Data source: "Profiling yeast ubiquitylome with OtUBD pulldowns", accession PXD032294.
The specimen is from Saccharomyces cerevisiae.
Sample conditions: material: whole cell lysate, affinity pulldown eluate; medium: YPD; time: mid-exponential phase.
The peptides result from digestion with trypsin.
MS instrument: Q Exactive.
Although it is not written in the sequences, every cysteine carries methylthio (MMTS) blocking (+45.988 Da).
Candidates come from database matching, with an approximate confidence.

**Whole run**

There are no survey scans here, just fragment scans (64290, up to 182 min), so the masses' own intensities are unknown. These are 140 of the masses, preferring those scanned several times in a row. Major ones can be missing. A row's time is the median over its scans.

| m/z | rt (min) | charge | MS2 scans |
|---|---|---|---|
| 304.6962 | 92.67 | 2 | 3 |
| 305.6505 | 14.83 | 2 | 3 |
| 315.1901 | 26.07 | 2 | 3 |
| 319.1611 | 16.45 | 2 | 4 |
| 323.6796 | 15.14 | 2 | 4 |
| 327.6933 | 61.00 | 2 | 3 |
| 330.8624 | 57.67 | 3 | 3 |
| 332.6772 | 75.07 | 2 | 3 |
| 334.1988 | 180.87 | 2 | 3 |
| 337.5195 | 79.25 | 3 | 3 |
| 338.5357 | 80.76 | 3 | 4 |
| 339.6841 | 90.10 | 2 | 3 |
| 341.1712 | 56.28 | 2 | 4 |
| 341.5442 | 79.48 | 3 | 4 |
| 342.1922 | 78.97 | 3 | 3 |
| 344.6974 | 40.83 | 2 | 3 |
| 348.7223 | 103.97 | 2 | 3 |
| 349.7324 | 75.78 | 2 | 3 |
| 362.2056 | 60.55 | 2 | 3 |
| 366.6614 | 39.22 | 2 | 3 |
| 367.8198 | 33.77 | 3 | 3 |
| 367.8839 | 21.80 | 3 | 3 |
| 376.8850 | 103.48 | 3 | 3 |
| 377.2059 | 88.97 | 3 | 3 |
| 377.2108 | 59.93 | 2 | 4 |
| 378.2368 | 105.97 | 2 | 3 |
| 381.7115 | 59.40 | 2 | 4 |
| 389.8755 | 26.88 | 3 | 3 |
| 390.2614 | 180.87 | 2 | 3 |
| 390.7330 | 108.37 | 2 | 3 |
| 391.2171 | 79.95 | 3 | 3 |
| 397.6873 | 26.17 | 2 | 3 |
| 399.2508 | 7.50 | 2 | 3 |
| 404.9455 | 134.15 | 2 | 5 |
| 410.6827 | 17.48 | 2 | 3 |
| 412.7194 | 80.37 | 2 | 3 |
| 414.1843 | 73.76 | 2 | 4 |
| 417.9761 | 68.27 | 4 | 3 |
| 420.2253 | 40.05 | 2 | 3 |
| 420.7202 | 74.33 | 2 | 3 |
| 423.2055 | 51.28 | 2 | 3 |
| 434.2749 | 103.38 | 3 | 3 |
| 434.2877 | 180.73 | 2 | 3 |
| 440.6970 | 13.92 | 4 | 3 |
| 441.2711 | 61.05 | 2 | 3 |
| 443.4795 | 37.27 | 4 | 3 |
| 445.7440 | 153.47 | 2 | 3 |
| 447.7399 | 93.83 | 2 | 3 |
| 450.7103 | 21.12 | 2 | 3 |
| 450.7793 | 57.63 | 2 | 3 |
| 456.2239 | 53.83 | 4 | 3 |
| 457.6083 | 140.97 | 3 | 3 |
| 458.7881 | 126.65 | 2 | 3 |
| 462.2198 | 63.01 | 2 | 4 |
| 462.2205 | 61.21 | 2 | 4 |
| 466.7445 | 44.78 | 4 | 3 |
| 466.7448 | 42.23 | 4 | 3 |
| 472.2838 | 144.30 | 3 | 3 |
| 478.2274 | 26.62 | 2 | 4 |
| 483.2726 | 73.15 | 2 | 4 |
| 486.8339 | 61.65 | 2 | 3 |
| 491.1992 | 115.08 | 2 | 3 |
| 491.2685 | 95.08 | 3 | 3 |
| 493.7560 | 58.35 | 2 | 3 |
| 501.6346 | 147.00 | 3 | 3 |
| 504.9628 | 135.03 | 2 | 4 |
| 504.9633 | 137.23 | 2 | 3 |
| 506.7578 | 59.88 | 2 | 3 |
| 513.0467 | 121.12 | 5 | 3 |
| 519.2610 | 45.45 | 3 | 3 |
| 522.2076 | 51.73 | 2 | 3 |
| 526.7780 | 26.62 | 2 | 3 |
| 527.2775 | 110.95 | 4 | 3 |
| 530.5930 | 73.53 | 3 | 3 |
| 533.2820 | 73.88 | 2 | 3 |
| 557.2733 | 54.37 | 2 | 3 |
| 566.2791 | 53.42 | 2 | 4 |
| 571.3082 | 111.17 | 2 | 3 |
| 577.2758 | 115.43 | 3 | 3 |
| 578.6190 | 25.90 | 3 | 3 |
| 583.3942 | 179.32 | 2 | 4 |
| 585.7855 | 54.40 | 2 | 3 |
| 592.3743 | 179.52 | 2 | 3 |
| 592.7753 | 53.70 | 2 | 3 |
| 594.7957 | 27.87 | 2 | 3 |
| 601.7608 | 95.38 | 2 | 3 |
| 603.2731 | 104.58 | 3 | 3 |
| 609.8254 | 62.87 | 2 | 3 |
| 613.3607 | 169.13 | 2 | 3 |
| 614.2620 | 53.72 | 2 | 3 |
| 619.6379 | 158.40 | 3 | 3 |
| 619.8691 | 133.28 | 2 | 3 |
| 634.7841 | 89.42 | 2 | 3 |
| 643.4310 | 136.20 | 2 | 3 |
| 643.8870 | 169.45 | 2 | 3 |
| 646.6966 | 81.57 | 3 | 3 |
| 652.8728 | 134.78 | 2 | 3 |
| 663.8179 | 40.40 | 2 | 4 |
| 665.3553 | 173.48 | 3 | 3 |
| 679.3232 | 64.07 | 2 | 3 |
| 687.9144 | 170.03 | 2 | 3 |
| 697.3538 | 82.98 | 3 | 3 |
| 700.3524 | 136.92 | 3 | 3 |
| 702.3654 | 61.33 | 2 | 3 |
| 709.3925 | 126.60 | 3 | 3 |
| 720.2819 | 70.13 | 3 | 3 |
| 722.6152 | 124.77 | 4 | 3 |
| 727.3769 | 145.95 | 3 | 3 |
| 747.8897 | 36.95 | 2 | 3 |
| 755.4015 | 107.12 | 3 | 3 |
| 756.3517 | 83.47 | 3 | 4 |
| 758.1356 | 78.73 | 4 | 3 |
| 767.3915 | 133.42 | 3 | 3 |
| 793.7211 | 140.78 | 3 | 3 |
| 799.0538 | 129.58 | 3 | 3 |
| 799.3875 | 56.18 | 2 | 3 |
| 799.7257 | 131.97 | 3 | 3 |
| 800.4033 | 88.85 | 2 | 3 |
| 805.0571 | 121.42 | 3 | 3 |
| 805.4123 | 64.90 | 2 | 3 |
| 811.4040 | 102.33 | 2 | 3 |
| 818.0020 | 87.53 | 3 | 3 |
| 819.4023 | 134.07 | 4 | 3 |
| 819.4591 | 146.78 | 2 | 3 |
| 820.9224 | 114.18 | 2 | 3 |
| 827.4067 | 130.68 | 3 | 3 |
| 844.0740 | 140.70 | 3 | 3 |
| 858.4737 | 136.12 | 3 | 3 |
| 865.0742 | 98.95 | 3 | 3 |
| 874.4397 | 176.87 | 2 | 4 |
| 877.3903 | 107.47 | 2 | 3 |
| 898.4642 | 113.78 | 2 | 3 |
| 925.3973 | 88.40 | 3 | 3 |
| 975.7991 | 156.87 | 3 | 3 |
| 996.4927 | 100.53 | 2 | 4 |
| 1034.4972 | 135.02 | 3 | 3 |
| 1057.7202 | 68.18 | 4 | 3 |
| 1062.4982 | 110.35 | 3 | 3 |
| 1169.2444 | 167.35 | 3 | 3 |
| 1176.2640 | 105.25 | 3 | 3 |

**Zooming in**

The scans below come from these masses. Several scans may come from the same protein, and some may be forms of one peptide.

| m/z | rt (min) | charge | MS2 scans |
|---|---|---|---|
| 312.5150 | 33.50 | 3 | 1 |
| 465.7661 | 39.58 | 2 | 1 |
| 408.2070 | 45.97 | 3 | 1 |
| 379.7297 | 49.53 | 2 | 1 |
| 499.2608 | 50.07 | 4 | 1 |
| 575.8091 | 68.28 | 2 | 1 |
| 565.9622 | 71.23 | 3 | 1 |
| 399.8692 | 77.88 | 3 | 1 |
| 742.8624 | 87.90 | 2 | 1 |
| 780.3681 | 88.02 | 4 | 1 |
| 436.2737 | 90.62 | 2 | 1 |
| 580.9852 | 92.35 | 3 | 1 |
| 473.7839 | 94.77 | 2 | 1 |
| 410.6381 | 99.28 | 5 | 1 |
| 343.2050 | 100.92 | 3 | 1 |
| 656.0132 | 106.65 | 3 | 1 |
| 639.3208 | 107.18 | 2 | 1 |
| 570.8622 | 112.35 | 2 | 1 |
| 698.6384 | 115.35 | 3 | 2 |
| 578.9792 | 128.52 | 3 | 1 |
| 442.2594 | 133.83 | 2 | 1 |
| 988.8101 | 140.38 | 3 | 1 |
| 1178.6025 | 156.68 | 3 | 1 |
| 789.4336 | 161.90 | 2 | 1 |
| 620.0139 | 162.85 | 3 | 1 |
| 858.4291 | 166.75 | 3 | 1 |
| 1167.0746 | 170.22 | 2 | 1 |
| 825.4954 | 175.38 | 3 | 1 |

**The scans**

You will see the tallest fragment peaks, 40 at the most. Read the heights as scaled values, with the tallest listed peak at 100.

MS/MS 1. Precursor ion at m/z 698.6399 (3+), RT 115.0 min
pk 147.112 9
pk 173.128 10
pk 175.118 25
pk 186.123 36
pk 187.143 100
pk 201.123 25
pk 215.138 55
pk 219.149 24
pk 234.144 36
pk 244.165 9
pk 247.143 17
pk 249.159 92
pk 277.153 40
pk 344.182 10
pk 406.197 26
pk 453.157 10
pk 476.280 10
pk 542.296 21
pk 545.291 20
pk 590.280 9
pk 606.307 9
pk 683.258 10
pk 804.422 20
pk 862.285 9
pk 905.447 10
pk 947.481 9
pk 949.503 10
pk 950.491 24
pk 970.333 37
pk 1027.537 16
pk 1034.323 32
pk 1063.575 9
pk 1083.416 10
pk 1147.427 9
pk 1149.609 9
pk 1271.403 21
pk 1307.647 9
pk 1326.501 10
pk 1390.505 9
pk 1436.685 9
Fragment matches: y(1) (175.12); y(3) (453.16); y(6) (862.29); y(9) (1147.43); y(11) (1390.51); b(2) (277.15); b(3) (406.20); b(8) (947.48); y(5)-CH4SO (683.26); y(8)-CH4SO (970.33); y(9)-CH4SO (1083.42); y(11)-CH4SO (1326.50); a(2) (249.16)
Proposed sequence: IYEIGKNELGDDFM[+15.9949]CER, near certain, 99%
Source protein: Mitofusin FZO1 (FZO1, P38297)

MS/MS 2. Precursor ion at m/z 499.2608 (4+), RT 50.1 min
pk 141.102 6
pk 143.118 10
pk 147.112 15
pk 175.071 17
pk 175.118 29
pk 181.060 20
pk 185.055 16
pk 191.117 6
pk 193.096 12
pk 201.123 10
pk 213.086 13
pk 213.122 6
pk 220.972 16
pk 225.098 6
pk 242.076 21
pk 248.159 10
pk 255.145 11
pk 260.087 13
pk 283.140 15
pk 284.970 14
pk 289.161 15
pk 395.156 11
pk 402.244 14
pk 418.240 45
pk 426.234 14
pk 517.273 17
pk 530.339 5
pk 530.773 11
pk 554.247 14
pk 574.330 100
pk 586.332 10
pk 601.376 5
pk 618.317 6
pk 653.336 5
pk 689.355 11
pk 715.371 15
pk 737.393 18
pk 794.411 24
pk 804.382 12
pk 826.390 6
Fragment matches: y(1) (175.12); y(2) (289.16); y(3) (402.24); y(4) (517.27); y(5) (618.32); y(6) (689.36); y(7) (804.38); b(4) (426.23); b(12) 2+ (653.34); b(10)-NH3 2+ (530.77)
Proposed sequence: KPAEPTKPNNLDATDINR, very likely, 90%
Source protein: 3-hydroxy-3-methylglutaryl-coenzyme A reductase 1 (HMG1, P12683)

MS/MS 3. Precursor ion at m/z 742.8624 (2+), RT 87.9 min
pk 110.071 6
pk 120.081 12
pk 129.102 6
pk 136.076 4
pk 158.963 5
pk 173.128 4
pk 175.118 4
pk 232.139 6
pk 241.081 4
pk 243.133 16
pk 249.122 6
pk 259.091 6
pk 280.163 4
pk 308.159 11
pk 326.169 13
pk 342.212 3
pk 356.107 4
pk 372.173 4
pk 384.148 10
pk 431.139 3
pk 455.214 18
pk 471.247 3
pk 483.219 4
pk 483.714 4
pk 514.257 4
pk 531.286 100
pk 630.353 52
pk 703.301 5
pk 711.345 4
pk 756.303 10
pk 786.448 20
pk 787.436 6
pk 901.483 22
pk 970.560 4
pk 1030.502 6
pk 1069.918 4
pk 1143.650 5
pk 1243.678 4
Fragment matches: y(1) (175.12); y(5) (531.29); y(6) (630.35); y(8) (786.45); y(9) (901.48); y(10) (1030.50); b(3) (326.17); b(4) (455.21); b(7) (756.30); y(5)-NH3 (514.26); b(3)-H2O (308.16); EE-H2O internal (241.08); LE internal (243.13); EE internal (259.09); LEE internal (372.17); EEDG internal (431.14)
Proposed sequence: [-17.0265]-QTLEEDGVVPSTAR, near certain, 99%
Source protein: 3-hydroxy-3-methylglutaryl-coenzyme A reductase 1 (HMG1, P12683)

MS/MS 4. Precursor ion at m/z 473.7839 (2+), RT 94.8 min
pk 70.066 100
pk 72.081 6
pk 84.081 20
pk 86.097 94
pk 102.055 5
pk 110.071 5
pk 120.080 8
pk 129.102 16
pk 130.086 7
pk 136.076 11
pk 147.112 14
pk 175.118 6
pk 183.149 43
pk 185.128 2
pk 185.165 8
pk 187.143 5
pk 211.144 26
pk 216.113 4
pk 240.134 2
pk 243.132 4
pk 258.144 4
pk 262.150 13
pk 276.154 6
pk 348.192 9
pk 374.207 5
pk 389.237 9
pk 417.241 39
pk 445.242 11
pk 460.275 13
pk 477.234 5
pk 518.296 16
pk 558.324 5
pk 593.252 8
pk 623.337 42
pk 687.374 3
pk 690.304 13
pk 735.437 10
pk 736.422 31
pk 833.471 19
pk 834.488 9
Fragment matches: y(1) (147.11); y(2) (276.15); y(3) (389.24); y(4) (460.28); y(5) (623.34); y(6) (736.42); y(7) (833.47); y(7) 2+ (417.24); b(2) (211.14); b(5) (558.32); y(1)-H2O (129.10); y(1)-NH3 (130.09); y(2)-H2O (258.14); a(2) (183.15); AL internal (185.13); LE internal (243.13); LYA internal (348.19); PLY internal (374.21); PLYA internal (445.24); YALE internal (477.23); PLYALE internal (687.37); immonium P (70.07); immonium K-NH3 (84.08); immonium L/I (86.10); immonium E (102.06); immonium Y (136.08)
Proposed sequence: LPLYALEK, near certain, 99%
Source protein: 3-hydroxy-3-methylglutaryl-coenzyme A reductase 1 (HMG1, P12683)

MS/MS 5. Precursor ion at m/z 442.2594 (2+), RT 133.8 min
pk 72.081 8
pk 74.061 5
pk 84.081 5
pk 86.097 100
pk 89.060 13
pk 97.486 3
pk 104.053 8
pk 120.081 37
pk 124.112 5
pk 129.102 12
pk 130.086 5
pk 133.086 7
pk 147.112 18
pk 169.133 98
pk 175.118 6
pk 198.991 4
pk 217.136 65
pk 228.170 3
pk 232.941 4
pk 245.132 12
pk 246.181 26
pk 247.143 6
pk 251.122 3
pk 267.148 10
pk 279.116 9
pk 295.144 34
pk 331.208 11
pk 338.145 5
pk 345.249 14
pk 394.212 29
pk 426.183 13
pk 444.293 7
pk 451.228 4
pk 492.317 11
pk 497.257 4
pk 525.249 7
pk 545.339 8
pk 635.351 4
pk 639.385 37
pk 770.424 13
Fragment matches: y(1) (147.11); y(2) (246.18); y(3) (345.25); y(4) (492.32); y(5) (639.39); y(6) (770.42); b(2) (245.13); y(1)-H2O (129.10); y(1)-NH3 (130.09); y(2)-H2O (228.17); a(2) (217.14); FV internal (247.14); MF-CO internal (251.12); FF-CO internal (267.15); MF internal (279.12); FF internal (295.14); FFV internal (394.21); MFF internal (426.18); MFFV internal (525.25); immonium V (72.08); immonium K-NH3 (84.08); immonium L/I (86.10); immonium M (104.05); immonium F (120.08)
Proposed sequence: LMFFVVK, near certain, 99%
Source protein: Mitofusin FZO1 (FZO1, P38297)

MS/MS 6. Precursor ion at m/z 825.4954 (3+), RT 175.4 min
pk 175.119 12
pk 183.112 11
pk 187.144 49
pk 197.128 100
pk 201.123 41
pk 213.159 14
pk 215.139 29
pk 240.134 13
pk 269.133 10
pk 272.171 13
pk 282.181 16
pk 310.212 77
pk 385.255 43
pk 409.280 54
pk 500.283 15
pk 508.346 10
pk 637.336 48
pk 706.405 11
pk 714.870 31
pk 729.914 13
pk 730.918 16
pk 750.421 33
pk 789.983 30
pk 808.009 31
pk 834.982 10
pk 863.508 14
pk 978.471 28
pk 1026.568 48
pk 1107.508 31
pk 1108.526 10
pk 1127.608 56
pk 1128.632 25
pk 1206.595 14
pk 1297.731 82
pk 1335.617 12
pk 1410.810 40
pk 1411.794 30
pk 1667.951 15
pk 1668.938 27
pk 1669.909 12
Fragment matches: y(1) (175.12); y(2) (272.17); y(3) (385.26); y(4) (500.28); y(5) (637.34); y(6) (750.42); y(7) (863.51); y(8) (1026.57); y(9) (1127.61); y(11) (1297.73); y(12) (1410.81); y(15) (1667.95); b(2) (201.12); b(2)-H2O (183.11); b(3)-H2O (282.18); LT-CO internal (187.14); VP internal (197.13); VI internal (213.16); LT internal (215.14); PVI internal (310.21); VPVI internal (409.28); PVIVV internal (508.35)
Proposed sequence: LSVPVIVVGSLLGLTYLIHDLPR, near certain, 99%
Source protein: Mitofusin FZO1 (FZO1, P38297)

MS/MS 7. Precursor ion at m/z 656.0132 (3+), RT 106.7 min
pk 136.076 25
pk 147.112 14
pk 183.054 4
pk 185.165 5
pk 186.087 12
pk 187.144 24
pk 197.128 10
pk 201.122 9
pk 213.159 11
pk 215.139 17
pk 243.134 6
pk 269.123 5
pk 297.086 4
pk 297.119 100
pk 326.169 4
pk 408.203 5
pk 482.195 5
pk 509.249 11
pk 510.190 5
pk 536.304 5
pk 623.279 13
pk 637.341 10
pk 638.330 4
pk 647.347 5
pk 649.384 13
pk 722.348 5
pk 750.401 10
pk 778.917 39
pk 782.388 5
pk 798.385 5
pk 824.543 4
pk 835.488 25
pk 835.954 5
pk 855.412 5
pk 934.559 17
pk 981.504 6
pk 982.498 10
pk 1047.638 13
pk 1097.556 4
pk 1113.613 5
Fragment matches: y(1) (147.11); y(5) (536.30); y(6) (649.38); y(8) (835.49); y(9) (934.56); y(10) (1047.64); y(14) 2+ (750.40); y(15) 2+ (778.92); b(3) (297.12); a(3) (269.12); IV-CO internal (185.17); GQ internal (186.09); IS internal (201.12); IV internal (213.16)
Proposed sequence: [-17.0265]-QGQLGEDAHIVSVISSSKK, near certain, 99%
Source protein: Phosphoribosylglycinamide formyltransferase (ADE8, P04161)

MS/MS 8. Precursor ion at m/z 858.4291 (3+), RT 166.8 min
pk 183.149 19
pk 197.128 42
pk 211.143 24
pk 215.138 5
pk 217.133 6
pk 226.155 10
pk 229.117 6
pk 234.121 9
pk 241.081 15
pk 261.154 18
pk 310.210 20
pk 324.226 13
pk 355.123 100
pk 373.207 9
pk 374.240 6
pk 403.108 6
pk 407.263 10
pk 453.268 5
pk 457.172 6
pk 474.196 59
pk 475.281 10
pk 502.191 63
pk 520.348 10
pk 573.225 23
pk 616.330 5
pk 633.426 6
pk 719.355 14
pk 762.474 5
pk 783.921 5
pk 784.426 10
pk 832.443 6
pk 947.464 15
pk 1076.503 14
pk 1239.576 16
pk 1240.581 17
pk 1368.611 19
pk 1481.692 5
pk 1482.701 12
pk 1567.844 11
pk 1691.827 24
Fragment matches: y(2) (261.15); y(3) (374.24); y(4) (475.28); y(6) (719.36); y(7) (832.44); y(8) (947.46); y(9) (1076.50); y(10) (1239.58); y(11) (1368.61); y(12) (1481.69); y(14) (1691.83); b(2) (241.08); b(3) (355.12); b(4) (502.19); b(5) (573.23); a(4) (474.20); LP-CO internal (183.15); PV internal (197.13); LP internal (211.14); TI internal (215.14); DL internal (229.12); PVL internal (310.21); LPI internal (324.23); PVLP internal (407.26); PIIE internal (453.27); PVLPI internal (520.35); PIIEY internal (616.33); PVLPII internal (633.43); y(10) isotope (1240.58)
Proposed sequence: [-17.0265]-QENFAPVLPIIEYEDLDETINK, near certain, 99%
Source protein: Fatty aldehyde dehydrogenase HFD1 (HFD1, Q04458)

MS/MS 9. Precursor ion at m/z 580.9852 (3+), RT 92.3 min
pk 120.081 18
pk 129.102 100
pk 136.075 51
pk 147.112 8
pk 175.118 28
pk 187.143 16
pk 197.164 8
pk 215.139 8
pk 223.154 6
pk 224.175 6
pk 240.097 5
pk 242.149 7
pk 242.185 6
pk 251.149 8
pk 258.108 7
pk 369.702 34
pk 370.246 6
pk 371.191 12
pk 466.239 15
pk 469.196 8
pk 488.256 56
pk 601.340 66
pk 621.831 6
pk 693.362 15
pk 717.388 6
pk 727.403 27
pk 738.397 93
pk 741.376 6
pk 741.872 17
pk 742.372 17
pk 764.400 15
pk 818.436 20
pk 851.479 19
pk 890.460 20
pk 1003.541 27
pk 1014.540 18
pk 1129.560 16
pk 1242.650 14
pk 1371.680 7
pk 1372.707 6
Fragment matches: y(1) (175.12); y(4) (488.26); y(5) (601.34); y(6) (738.40); y(6) 2+ (369.70); y(7) (851.48); y(8) (1014.54); y(9) (1129.56); y(10) (1242.65); y(10) 2+ (621.83); b(2) (242.19); b(3) (370.25); b(6) (727.40); b(7) (890.46); b(8) (1003.54); y(12)-H2O 2+ (741.38); y(12)-NH3 2+ (741.87); b(2)-H2O (224.18); IH-CO internal (223.15); QE-H2O internal (240.10); LQ internal (242.15); IH internal (251.15); QE internal (258.11); LQE internal (371.19); immonium Y (136.08); y(12)-NH3 2+ isotope (742.37)
Proposed sequence: KLQELDYIHLNAQR, near certain, 99%
Source protein: Mitofusin FZO1 (FZO1, P38297)

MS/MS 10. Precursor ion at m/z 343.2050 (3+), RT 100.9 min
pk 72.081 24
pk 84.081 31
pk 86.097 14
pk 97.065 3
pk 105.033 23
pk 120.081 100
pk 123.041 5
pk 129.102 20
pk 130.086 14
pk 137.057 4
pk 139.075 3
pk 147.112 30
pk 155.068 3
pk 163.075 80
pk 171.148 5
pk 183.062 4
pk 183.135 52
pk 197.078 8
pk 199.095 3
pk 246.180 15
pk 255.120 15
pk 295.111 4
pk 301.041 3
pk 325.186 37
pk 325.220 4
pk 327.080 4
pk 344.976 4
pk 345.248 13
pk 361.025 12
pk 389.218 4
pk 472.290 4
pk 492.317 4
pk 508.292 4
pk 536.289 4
Against scan 5, the neutral mass is about 144.09 Da heavier. The peaks in common include scan 5's y(1), y(2), y(3) and y(4). Moved by the same mass: scan 5's b(2) to 389.22 (b(3) here).
Fragment matches: y(1) (147.11); y(2) (246.18); y(3) (345.25); y(4) (492.32); b(3) (389.22); b(4) (536.29); y(1)-H2O (129.10); y(1)-NH3 (130.09); b(3)-CH4SO (325.22); b(4)-CH4SO (472.29); a(4) (508.29); immonium V (72.08); immonium K-NH3 (84.08); immonium L/I (86.10); immonium F (120.08)
Proposed sequence: KLM[+15.9949]FFVVK, near certain, 99%
Source protein: Mitofusin FZO1 (FZO1, P38297)

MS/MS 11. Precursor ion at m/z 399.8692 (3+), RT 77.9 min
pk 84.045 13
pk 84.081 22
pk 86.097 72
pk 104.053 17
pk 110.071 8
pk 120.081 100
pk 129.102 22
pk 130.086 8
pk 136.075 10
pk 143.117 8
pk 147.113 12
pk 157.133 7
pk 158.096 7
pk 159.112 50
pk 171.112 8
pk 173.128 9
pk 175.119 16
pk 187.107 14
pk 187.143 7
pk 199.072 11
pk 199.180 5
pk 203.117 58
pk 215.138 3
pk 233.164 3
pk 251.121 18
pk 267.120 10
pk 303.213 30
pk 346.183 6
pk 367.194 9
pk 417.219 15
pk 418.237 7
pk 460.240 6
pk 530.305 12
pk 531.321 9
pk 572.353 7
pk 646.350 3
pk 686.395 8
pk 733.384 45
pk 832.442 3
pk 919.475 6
Fragment matches: y(1) (175.12); y(2) (303.21); y(3) (418.24); y(4) (531.32); y(5) (646.35); y(6) (733.38); y(6) 2+ (367.19); y(7) (832.44); y(8) (919.48); y(8) 2+ (460.24); y(1)-NH3 (158.10); a(2) (251.12); SV-CO internal (159.11); SV internal (187.11); immonium K-NH3 (84.08); immonium L/I (86.10); immonium M (104.05); immonium F (120.08)
Proposed sequence: FMSVSDLDKR, near certain, 99%
Source protein: Proteasome activator BLM10 (BLM10, P43583)

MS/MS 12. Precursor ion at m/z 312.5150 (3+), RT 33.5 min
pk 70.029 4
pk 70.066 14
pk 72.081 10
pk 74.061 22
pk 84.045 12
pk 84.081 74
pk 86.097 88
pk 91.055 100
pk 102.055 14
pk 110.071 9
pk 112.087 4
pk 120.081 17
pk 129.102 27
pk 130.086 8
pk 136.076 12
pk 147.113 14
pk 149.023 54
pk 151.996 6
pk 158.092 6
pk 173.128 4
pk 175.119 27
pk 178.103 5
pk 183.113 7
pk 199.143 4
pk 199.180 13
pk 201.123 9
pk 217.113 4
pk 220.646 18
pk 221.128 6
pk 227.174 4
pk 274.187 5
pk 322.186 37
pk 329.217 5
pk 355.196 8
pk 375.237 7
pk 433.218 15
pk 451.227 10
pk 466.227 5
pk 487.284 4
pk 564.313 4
Fragment matches: y(1) (175.12); y(2) (322.19); y(3) (451.23); y(4) (564.31); b(2) 2+ (129.10); y(1)-NH3 (158.09); y(3)-H2O (433.22); y(3)-H2O 2+ (217.11); b(3)-NH3 (355.20); b(3)-NH3 2+ (178.10); immonium E-H2O (84.05); immonium K-NH3 (84.08); immonium L/I (86.10); immonium E (102.06); immonium R-NH3 (112.09); immonium F (120.08)
Proposed sequence: KKDLEFR, near certain, 99%
Source protein: Fatty aldehyde dehydrogenase HFD1 (HFD1, Q04458)

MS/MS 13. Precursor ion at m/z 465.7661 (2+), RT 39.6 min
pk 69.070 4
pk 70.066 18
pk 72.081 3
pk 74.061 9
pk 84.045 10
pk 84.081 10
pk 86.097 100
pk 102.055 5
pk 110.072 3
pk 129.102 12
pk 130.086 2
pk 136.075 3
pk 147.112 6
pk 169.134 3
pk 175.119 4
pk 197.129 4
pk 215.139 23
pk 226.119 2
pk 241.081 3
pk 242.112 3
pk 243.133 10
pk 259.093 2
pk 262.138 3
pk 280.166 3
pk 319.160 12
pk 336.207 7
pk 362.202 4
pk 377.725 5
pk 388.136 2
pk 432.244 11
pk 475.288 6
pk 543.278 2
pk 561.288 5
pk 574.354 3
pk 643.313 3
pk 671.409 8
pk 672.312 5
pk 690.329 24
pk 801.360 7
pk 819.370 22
Fragment matches: y(1) (147.11); y(3) (362.20); y(4) (475.29); y(5) (574.35); y(6) (671.41); y(6) 2+ (336.21); y(1)-H2O (129.10); y(1)-NH3 (130.09); y(7)-H2O 2+ (377.73); b(3)-H2O (242.11); PV-CO internal (169.13); PV internal (197.13); LT internal (215.14); immonium P (70.07); immonium V (72.08); immonium T (74.06); immonium K-NH3 (84.08); immonium L/I (86.10)
Proposed sequence: ASTPVLTNK, near certain, 99%
Source protein: 3-hydroxy-3-methylglutaryl-coenzyme A reductase 1 (HMG1, P12683)

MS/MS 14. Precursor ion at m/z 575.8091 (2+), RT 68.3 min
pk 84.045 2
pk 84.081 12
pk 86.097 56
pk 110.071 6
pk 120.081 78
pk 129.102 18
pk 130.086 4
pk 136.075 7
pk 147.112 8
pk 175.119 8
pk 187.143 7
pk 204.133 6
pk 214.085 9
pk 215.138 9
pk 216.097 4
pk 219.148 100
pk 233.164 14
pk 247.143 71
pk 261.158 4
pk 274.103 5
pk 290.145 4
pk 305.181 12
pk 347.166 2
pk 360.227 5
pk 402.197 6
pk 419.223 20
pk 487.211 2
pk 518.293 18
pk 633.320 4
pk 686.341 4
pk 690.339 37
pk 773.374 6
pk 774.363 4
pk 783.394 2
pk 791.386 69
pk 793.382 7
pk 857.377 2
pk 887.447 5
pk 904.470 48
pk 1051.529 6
Fragment matches: y(1) (147.11); y(2) (204.13); y(3) (305.18); y(4) (419.22); y(7) (690.34); y(8) (791.39); y(9) (904.47); y(10) (1051.53); b(2) (247.14); b(3) (360.23); b(5) (518.29); b(6) (633.32); y(1)-H2O (129.10); y(1)-NH3 (130.09); y(4)-NH3 (402.20); y(8)-H2O (773.37); y(8)-NH3 (774.36); y(9)-NH3 (887.45); a(2) (219.15); IT-CO internal (187.14); IT internal (215.14); NT internal (216.10); FI-CO internal (233.16); FI internal (261.16); TGD internal (274.10); immonium K-NH3 (84.08); immonium L/I (86.10); immonium F (120.08)
Proposed sequence: VFITGDVNTGK, near certain, 99%
Source protein: Mitofusin FZO1 (FZO1, P38297)

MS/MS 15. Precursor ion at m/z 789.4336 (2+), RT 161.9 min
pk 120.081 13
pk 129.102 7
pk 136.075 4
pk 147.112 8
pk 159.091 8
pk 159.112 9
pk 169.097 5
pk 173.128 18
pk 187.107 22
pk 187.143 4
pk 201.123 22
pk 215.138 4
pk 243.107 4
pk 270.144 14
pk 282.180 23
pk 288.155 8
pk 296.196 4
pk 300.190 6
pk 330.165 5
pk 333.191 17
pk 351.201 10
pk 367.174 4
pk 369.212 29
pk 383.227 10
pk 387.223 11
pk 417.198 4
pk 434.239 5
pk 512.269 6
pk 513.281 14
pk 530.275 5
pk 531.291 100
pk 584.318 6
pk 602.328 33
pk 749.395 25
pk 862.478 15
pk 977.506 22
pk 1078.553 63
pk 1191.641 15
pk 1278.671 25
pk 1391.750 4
Fragment matches: y(1) (147.11); y(2) (333.19); y(3) (434.24); y(4) (531.29); y(5) (602.33); y(6) (749.40); y(7) (862.48); y(8) (977.51); y(9) (1078.55); y(10) (1191.64); y(11) (1278.67); y(12) (1391.75); b(2) (187.11); b(3) (300.19); b(4) (387.22); y(1)-H2O (129.10); y(4)-H2O (513.28); y(5)-H2O (584.32); b(2)-H2O (169.10); b(3)-H2O (282.18); b(4)-H2O (369.21); a(2) (159.11); SL-CO internal (173.13); IT-CO internal (187.14); SL internal (201.12); IT internal (215.14); APT internal (270.14); SLS internal (288.16); ITD internal (330.17); SITD internal (417.20); immonium F (120.08); immonium W (159.09)
Proposed sequence: VSLSITDLFAPTWK, near certain, 99%
Source protein: Mitofusin FZO1 (FZO1, P38297)

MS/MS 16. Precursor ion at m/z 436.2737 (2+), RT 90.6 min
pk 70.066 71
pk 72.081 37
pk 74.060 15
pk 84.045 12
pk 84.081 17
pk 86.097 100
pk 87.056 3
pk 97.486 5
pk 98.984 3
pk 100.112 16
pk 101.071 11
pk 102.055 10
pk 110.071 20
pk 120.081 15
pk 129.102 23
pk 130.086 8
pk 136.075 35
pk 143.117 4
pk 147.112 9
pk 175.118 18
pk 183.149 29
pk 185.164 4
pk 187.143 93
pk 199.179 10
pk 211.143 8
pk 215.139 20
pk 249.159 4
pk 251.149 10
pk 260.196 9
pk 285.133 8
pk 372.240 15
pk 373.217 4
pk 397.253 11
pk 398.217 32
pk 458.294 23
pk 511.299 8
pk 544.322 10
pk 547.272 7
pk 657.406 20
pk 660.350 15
Fragment matches: y(1) (147.11); y(2) (260.20); y(3) (397.25); y(4) (544.32); y(5) (657.41); b(2) (215.14); y(1)-H2O (129.10); y(1)-NH3 (130.09); a(1) (74.06); a(2) (187.14); HI internal (251.15); FH internal (285.13); LFH internal (398.22); LLFH internal (511.30); immonium K-NH3 (84.08); immonium L/I (86.10); immonium H (110.07); immonium F (120.08)
Proposed sequence: TLLFHIK, near certain, 99%
Source protein: Proteasome activator BLM10 (BLM10, P43583)

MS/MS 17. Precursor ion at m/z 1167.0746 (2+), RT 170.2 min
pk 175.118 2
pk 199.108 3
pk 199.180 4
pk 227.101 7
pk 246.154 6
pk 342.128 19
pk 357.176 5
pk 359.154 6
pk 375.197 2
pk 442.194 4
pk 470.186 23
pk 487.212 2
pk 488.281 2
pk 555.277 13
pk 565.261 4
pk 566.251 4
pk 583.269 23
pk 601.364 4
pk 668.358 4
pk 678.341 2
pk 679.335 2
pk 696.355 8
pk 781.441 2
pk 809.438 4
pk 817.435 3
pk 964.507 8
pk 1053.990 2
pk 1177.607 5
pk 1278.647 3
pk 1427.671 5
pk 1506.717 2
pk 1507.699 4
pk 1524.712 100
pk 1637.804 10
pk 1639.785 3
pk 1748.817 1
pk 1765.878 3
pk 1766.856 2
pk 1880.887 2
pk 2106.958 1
Fragment matches: y(1) (175.12); y(2) (246.15); y(3) (375.20); y(4) (488.28); y(5) (601.36); y(7) (817.44); y(8) (964.51); y(10) (1177.61); y(11) (1278.65); y(12) (1427.67); y(13) (1524.71); y(14) (1637.80); y(15) (1765.88); y(16) (1880.89); y(18) (2106.96); y(18) 2+ (1053.99); b(6) (696.36); b(7) (809.44); y(13)-H2O (1506.72); y(13)-NH3 (1507.70); y(15)-NH3 (1748.82); b(6)-H2O (678.34); b(6)-NH3 (679.34); a(2) (199.18); a(6) (668.36); a(7) (781.44); PE-CO internal (199.11); PE internal (227.10); PED internal (342.13); DQL internal (357.18); PEDQ internal (470.19); PEDQL internal (583.27)
Proposed sequence: LLPEDQLPCTNVFSEILEAR, near certain, 99%
Source protein: Mitofusin FZO1 (FZO1, P38297)

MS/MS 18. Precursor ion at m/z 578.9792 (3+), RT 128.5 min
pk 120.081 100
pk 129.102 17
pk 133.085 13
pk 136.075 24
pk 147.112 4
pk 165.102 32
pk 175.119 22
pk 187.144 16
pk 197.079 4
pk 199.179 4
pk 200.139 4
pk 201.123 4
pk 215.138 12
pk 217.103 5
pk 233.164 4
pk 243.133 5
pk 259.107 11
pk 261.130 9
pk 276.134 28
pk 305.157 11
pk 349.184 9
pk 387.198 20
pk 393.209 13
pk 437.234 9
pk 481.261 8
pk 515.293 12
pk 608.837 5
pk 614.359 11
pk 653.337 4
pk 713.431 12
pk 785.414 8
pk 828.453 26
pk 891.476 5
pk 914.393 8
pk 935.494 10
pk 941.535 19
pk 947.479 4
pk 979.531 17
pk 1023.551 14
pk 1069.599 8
Fragment matches: y(1) (175.12); y(3) (387.20); y(4) (515.29); y(5) (614.36); y(6) (713.43); y(7) (828.45); y(8) (941.54); y(9) (1069.60); y(10) 2+ (608.84); b(2) (276.13); y(13)-NH3 2+ (785.41); b(2)-NH3 (259.11); EL-CO internal (215.14); EL internal (243.13); immonium F (120.08)
Proposed sequence: FQELFQIDVVKPDR with an M+1 precursor, near certain, 99%
Source protein: Histone transcription regulator 3 (HIR3, P47171)

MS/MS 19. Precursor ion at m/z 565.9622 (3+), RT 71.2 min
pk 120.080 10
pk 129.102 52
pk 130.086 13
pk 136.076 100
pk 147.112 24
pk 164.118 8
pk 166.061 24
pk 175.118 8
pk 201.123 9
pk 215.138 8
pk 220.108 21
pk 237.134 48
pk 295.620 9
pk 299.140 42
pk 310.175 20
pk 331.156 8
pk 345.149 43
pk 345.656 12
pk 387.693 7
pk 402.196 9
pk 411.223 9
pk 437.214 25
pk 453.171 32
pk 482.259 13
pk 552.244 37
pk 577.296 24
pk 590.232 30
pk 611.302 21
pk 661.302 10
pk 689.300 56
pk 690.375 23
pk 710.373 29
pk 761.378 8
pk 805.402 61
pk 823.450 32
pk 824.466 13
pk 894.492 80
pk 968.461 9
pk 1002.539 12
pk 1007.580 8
Fragment matches: y(1) (147.11); y(2) (310.18); y(3) (411.22); y(4) (482.26); y(5) (611.30); y(6) (710.37); y(7) (823.45); y(8) (894.49); y(9) (1007.58); b(2) (237.13); b(5) (552.24); b(6) (689.30); b(6) 2+ (345.15); b(8) 2+ (437.21); y(1)-H2O (129.10); y(1)-NH3 (130.09); a(6) (661.30); HDAE internal (453.17); immonium Y (136.08)
Proposed sequence: VHDAEHIAIVEATYK, near certain, 99%
Source protein: Phosphoribosylglycinamide formyltransferase (ADE8, P04161)

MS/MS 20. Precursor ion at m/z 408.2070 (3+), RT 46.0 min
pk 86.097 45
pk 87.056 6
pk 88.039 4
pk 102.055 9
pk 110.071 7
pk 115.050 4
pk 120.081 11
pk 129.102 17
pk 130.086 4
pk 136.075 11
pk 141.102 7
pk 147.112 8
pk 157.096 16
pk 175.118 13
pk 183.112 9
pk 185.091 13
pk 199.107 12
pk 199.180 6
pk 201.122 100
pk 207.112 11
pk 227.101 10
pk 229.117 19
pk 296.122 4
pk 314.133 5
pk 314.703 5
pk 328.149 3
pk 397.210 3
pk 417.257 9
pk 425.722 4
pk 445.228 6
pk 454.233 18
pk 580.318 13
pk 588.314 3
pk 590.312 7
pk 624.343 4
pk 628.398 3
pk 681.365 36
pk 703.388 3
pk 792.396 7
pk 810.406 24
Fragment matches: y(1) (175.12); y(2) (417.26); y(3) (580.32); y(4) (681.37); y(5) (810.41); y(6) 2+ (454.23); b(2) (229.12); y(5)-H2O (792.40); y(6)-H2O 2+ (445.23); a(1) (88.04); a(2) (201.12); SP-CO internal (157.10); SP internal (185.09); PE-CO internal (199.11); PE internal (227.10); SPE-H2O internal (296.12); SPE internal (314.13); PET internal (328.15); immonium L/I (86.10); immonium E (102.06); immonium Y (136.08)
Proposed sequence: DLSPETYK[+114.0429]R, very likely, 90%
Source protein: Mitofusin FZO1 (FZO1, P38297)

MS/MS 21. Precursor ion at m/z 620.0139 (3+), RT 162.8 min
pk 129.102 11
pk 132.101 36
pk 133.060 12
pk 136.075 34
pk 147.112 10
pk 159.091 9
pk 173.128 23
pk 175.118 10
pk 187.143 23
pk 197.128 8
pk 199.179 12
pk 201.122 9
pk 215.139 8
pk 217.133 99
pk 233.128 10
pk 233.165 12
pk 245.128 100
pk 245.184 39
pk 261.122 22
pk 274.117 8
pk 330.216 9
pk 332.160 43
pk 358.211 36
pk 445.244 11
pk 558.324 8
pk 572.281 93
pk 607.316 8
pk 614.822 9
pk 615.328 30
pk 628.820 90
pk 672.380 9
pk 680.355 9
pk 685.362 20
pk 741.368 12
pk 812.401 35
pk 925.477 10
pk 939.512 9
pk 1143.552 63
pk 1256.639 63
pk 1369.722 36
Fragment matches: y(1) (132.10); y(2) (245.18); b(6) (741.37); b(7) (812.40); b(10) (1143.55); b(10) 2+ (572.28); b(11) (1256.64); b(11) 2+ (628.82); b(12) (1369.72); b(12) 2+ (685.36); PF-CO internal (217.13); PY-CO internal (233.13); PF internal (245.13); PY internal (261.12); APY internal (332.16); IPF internal (358.21); PYAI internal (445.24); PYAII internal (558.32); immonium Y (136.08)
Proposed sequence: FKDNHVAPYAIIPFII, very likely, 90%
Source protein: Polyprenal reductase (DFG10, P40526)

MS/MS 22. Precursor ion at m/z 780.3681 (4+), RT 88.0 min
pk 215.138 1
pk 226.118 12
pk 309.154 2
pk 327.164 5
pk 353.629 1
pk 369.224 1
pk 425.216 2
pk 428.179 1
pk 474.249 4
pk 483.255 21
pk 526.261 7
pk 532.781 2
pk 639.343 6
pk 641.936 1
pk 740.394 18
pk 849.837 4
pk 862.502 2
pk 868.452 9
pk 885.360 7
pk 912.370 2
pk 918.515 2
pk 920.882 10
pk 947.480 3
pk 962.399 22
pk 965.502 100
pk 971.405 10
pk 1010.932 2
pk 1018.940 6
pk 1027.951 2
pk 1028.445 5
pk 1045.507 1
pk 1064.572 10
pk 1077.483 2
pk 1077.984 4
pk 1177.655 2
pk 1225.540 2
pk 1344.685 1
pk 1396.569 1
Fragment matches: y(3) (425.22); y(4) (526.26); y(5) (639.34); y(6) (740.39); y(7) (868.45); y(8) (965.50); y(8) 2+ (483.26); y(9) (1064.57); y(10) (1177.66); b(11) (1225.54); b(15) 2+ (849.84); b(16) 2+ (885.36); b(17) 2+ (920.88); b(18) 2+ (971.41); b(19) 2+ (1027.95); b(20) 2+ (1077.48); y(8)-H2O 2+ (474.25); b(4)-NH3 (428.18); b(17)-NH3 2+ (912.37); b(18)-H2O 2+ (962.40); b(19)-H2O 2+ (1018.94); TI internal (215.14); PQ internal (226.12); PQT-H2O internal (309.15); PQT internal (327.16); b(19) 2+ isotope (1028.45); b(20) 2+ isotope (1077.98)
Proposed sequence: DSNKPHKDSTDQDDDAATIVPQTLTYSR, very likely, 90%
Source protein: Mitofusin FZO1 (FZO1, P38297)

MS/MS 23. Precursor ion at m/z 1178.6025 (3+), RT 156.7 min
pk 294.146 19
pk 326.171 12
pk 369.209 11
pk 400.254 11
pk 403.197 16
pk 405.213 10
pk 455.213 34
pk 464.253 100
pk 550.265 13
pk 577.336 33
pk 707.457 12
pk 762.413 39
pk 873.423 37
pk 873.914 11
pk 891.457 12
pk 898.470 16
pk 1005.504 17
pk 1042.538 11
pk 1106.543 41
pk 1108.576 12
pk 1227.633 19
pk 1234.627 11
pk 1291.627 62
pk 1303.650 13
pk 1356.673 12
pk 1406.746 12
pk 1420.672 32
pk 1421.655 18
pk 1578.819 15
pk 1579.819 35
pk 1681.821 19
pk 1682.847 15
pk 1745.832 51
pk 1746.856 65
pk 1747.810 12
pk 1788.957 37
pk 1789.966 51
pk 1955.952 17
Fragment matches: y(2) (294.15); y(4) (464.25); y(5) (577.34); y(7) (762.41); y(8) (891.46); y(9) (1005.50); y(10) (1106.54); y(11) (1234.63); y(12) (1291.63); y(13) (1420.67); y(16) (1745.83); y(16) 2+ (873.42); y(18) (1955.95); b(4) (405.21); b(12) (1406.75); b(14) (1578.82); b(16) (1788.96); y(4)-CH4SO (400.25); y(12)-CH4SO (1227.63); y(13)-CH4SO (1356.67); b(5)-H2O (550.27); LPD internal (326.17); PVTA internal (369.21); PDIE internal (455.21); b(16) isotope (1789.97)
Proposed sequence: GFLSYLSWQKPVTAPLPDIEGQTNEGQIGLM[+15.9949]K, very likely, 90%
Source protein: Mitofusin FZO1 (FZO1, P38297)

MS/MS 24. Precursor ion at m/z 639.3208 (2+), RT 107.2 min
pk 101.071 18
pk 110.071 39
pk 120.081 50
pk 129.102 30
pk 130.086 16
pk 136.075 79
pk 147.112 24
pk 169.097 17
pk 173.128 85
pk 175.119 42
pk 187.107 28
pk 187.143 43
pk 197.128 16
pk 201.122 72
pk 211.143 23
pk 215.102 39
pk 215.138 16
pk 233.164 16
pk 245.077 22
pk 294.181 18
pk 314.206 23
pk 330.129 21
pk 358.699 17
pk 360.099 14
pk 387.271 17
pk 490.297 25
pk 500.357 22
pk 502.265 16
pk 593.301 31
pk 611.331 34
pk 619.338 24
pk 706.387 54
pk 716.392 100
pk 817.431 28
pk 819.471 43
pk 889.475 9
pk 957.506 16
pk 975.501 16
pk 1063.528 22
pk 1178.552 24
Fragment matches: y(1) (147.11); y(2) (294.18); y(5) (593.30); y(6) (706.39); y(7) (819.47); y(9) (1063.53); y(10) (1178.55); b(2) (215.10); b(3) (330.13); y(1)-H2O (129.10); y(1)-NH3 (130.09); a(2) (187.11); immonium F (120.08)
Proposed sequence: VDDELLNNAFK, near certain, 99%
Source protein: Proteasome activator BLM10 (BLM10, P43583)

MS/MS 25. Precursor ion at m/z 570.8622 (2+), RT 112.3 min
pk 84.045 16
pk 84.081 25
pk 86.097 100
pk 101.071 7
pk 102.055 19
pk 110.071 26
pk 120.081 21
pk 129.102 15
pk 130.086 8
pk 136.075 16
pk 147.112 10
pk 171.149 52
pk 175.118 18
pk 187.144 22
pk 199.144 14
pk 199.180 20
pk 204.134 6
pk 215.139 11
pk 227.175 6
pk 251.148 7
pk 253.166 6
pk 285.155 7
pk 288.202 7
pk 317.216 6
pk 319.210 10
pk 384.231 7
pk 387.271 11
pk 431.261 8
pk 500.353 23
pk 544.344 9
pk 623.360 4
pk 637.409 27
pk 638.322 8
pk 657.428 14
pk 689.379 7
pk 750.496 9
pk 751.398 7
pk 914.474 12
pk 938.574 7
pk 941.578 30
Fragment matches: y(1) (147.11); y(3) (317.22); y(4) (431.26); y(5) (544.34); y(6) (657.43); y(9) (941.58); b(2) (199.14); y(1)-H2O (129.10); y(1)-NH3 (130.09); a(2) (171.15); GNI internal (285.16); immonium K-NH3 (84.08); immonium L/I (86.10)
Proposed sequence: VVGNIILNGIK with an M+1 precursor, near certain, 99%
Source protein: Mitofusin FZO1 (FZO1, P38297)

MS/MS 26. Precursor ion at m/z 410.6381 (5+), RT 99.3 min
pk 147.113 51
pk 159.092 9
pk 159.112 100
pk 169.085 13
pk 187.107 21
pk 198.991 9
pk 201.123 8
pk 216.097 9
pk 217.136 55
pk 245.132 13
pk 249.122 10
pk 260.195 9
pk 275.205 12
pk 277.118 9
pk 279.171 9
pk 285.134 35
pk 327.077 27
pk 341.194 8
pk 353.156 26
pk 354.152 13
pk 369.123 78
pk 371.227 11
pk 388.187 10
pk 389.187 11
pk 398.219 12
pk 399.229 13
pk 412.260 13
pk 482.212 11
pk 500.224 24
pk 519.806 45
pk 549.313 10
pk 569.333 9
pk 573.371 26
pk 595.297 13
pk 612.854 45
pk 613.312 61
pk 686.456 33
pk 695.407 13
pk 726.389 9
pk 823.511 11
Fragment matches: y(1) (147.11); y(2) (275.21); y(5) (573.37); y(6) (686.46); y(7) (823.51); y(7) 2+ (412.26); y(9) 2+ (519.81); y(10) 2+ (569.33); y(11) 2+ (612.85); b(3) (398.22); b(5) (613.31); b(6) (726.39); b(5)-H2O (595.30); HSQ internal (353.16); FHSQ internal (500.22)
Proposed sequence: LFHSQIVSVTNHLNALKK, near certain, 99%
Source protein: Mitofusin FZO1 (FZO1, P38297)

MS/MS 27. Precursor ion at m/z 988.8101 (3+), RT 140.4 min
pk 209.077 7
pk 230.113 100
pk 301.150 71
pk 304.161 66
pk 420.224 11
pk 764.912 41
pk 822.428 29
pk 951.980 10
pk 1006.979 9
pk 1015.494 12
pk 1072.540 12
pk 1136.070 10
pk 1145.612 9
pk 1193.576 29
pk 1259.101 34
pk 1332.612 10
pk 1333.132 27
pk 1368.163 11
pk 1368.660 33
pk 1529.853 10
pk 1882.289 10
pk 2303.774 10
Fragment matches: y(2) (304.16); y(13) 2+ (764.91); y(14) 2+ (822.43); y(19) 2+ (1136.07); y(20) 2+ (1193.58); y(21) 2+ (1259.10); y(23) 2+ (1368.16); b(2) (230.11); b(3) (301.15); b(17) 2+ (1015.49); b(17)-NH3 2+ (1006.98); y(23) 2+ isotope (1368.66)
Proposed sequence: TQAFMDQLQEEN[+0.9840]NIRPIFIAANDER, very likely, 85%; other, long shot, 15%
Source protein: Mitofusin FZO1 (FZO1, P38297)

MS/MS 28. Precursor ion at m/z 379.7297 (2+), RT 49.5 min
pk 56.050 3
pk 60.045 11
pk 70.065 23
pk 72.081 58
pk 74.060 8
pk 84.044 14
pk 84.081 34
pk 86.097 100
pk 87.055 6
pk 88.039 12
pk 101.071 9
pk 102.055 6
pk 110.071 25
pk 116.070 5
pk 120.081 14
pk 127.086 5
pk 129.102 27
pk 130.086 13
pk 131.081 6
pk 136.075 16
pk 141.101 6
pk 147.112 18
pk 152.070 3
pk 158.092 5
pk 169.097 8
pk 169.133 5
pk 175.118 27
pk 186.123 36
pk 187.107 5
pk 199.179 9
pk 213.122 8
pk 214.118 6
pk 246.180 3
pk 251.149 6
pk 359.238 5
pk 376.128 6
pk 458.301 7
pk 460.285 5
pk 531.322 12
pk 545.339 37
Fragment matches: y(1) (175.12); y(3) (359.24); y(5) (545.34); b(2) (214.12); y(1)-NH3 (158.09); a(1) (87.06); a(2) (186.12); VS-H2O internal (169.10); VS internal (187.11); immonium S (60.05); immonium V (72.08); immonium L/I (86.10)
Proposed sequence: NVSVAIR, likely, 80%; other, long shot, 20%
Source protein: 3-hydroxy-3-methylglutaryl-coenzyme A reductase 1 (HMG1, P12683), if the peptide is right

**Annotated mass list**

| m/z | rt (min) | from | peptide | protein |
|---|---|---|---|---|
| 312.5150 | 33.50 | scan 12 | KKDLEFR | HFD1 |
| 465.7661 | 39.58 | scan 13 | ASTPVLTNK | HMG1 |
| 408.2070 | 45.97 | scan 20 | DLSPETYK[+114.0429]R | FZO1 |
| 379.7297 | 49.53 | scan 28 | NVSVAIR (uncertain) | HMG1, if the peptide is right |
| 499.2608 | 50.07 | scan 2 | KPAEPTKPNNLDATDINR | HMG1 |
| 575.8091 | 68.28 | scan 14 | VFITGDVNTGK | FZO1 |
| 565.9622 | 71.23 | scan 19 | VHDAEHIAIVEATYK | ADE8 |
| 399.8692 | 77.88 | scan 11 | FMSVSDLDKR | BLM10 |
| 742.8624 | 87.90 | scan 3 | [-17.0265]-QTLEEDGVVPSTAR | HMG1 |
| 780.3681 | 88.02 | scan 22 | DSNKPHKDSTDQDDDAATIVPQTLTYSR | FZO1 |
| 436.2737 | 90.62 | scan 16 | TLLFHIK | BLM10 |
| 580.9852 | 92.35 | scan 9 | KLQELDYIHLNAQR | FZO1 |
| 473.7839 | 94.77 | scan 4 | LPLYALEK | HMG1 |
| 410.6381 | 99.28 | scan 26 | LFHSQIVSVTNHLNALKK | FZO1 |
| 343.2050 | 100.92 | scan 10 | KLM[+15.9949]FFVVK | FZO1 |
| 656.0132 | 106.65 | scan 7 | [-17.0265]-QGQLGEDAHIVSVISSSKK | ADE8 |
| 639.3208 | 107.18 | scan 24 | VDDELLNNAFK | BLM10 |
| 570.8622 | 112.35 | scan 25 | VVGNIILNGIK with an M+1 precursor | FZO1 |
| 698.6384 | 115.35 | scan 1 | IYEIGKNELGDDFM[+15.9949]CER | FZO1 |
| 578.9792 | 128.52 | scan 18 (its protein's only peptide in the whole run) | FQELFQIDVVKPDR with an M+1 precursor | HIR3 (rests on one peptide) |
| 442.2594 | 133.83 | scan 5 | LMFFVVK | FZO1 |
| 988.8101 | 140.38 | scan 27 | TQAFMDQLQEEN[+0.9840]NIRPIFIAANDER | FZO1 |
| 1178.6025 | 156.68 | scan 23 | GFLSYLSWQKPVTAPLPDIEGQTNEGQIGLM[+15.9949]K | FZO1 |
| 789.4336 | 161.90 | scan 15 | VSLSITDLFAPTWK | FZO1 |
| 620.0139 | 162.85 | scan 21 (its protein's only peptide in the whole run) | FKDNHVAPYAIIPFII | DFG10 (rests on one peptide) |
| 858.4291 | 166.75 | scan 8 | [-17.0265]-QENFAPVLPIIEYEDLDETINK | HFD1 |
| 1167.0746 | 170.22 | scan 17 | LLPEDQLPCTNVFSEILEAR | FZO1 |
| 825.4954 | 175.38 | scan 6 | LSVPVIVVGSLLGLTYLIHDLPR | FZO1 |

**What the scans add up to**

- Scans 1, 5, 6, 9, 10, 14, 15, 17, 20, 22, 23, 25, 26 and 27: 14 peptides of Mitofusin FZO1 (FZO1, P38297). These scans cover residues 10-37, 106-130, 164-181, 190-200, 212-231, 363-370, 391-399, 598-614, 635-680, 717-727, 737-759 and 772-785 of its 855 residues.
- Scans 2, 3, 4 and 13: 4 peptides of 3-hydroxy-3-methylglutaryl-coenzyme A reductase 1 (HMG1, P12683). These scans cover residues 372-385, 550-558, 630-637 and 1026-1043 of its 1054 residues. Scan 28 may belong here too.
- Scans 7 and 19: 2 peptides of Phosphoribosylglycinamide formyltransferase (ADE8, P04161). These scans cover residues 24-42 and 193-207 of its 214 residues.
- Scans 8 and 12: 2 peptides of Fatty aldehyde dehydrogenase HFD1 (HFD1, Q04458). These scans cover residues 43-49 and 368-389 of its 532 residues.
- Scans 11, 16 and 24: 3 peptides of Proteasome activator BLM10 (BLM10, P43583). These scans cover residues 735-745, 842-848 and 1687-1696 of its 2143 residues.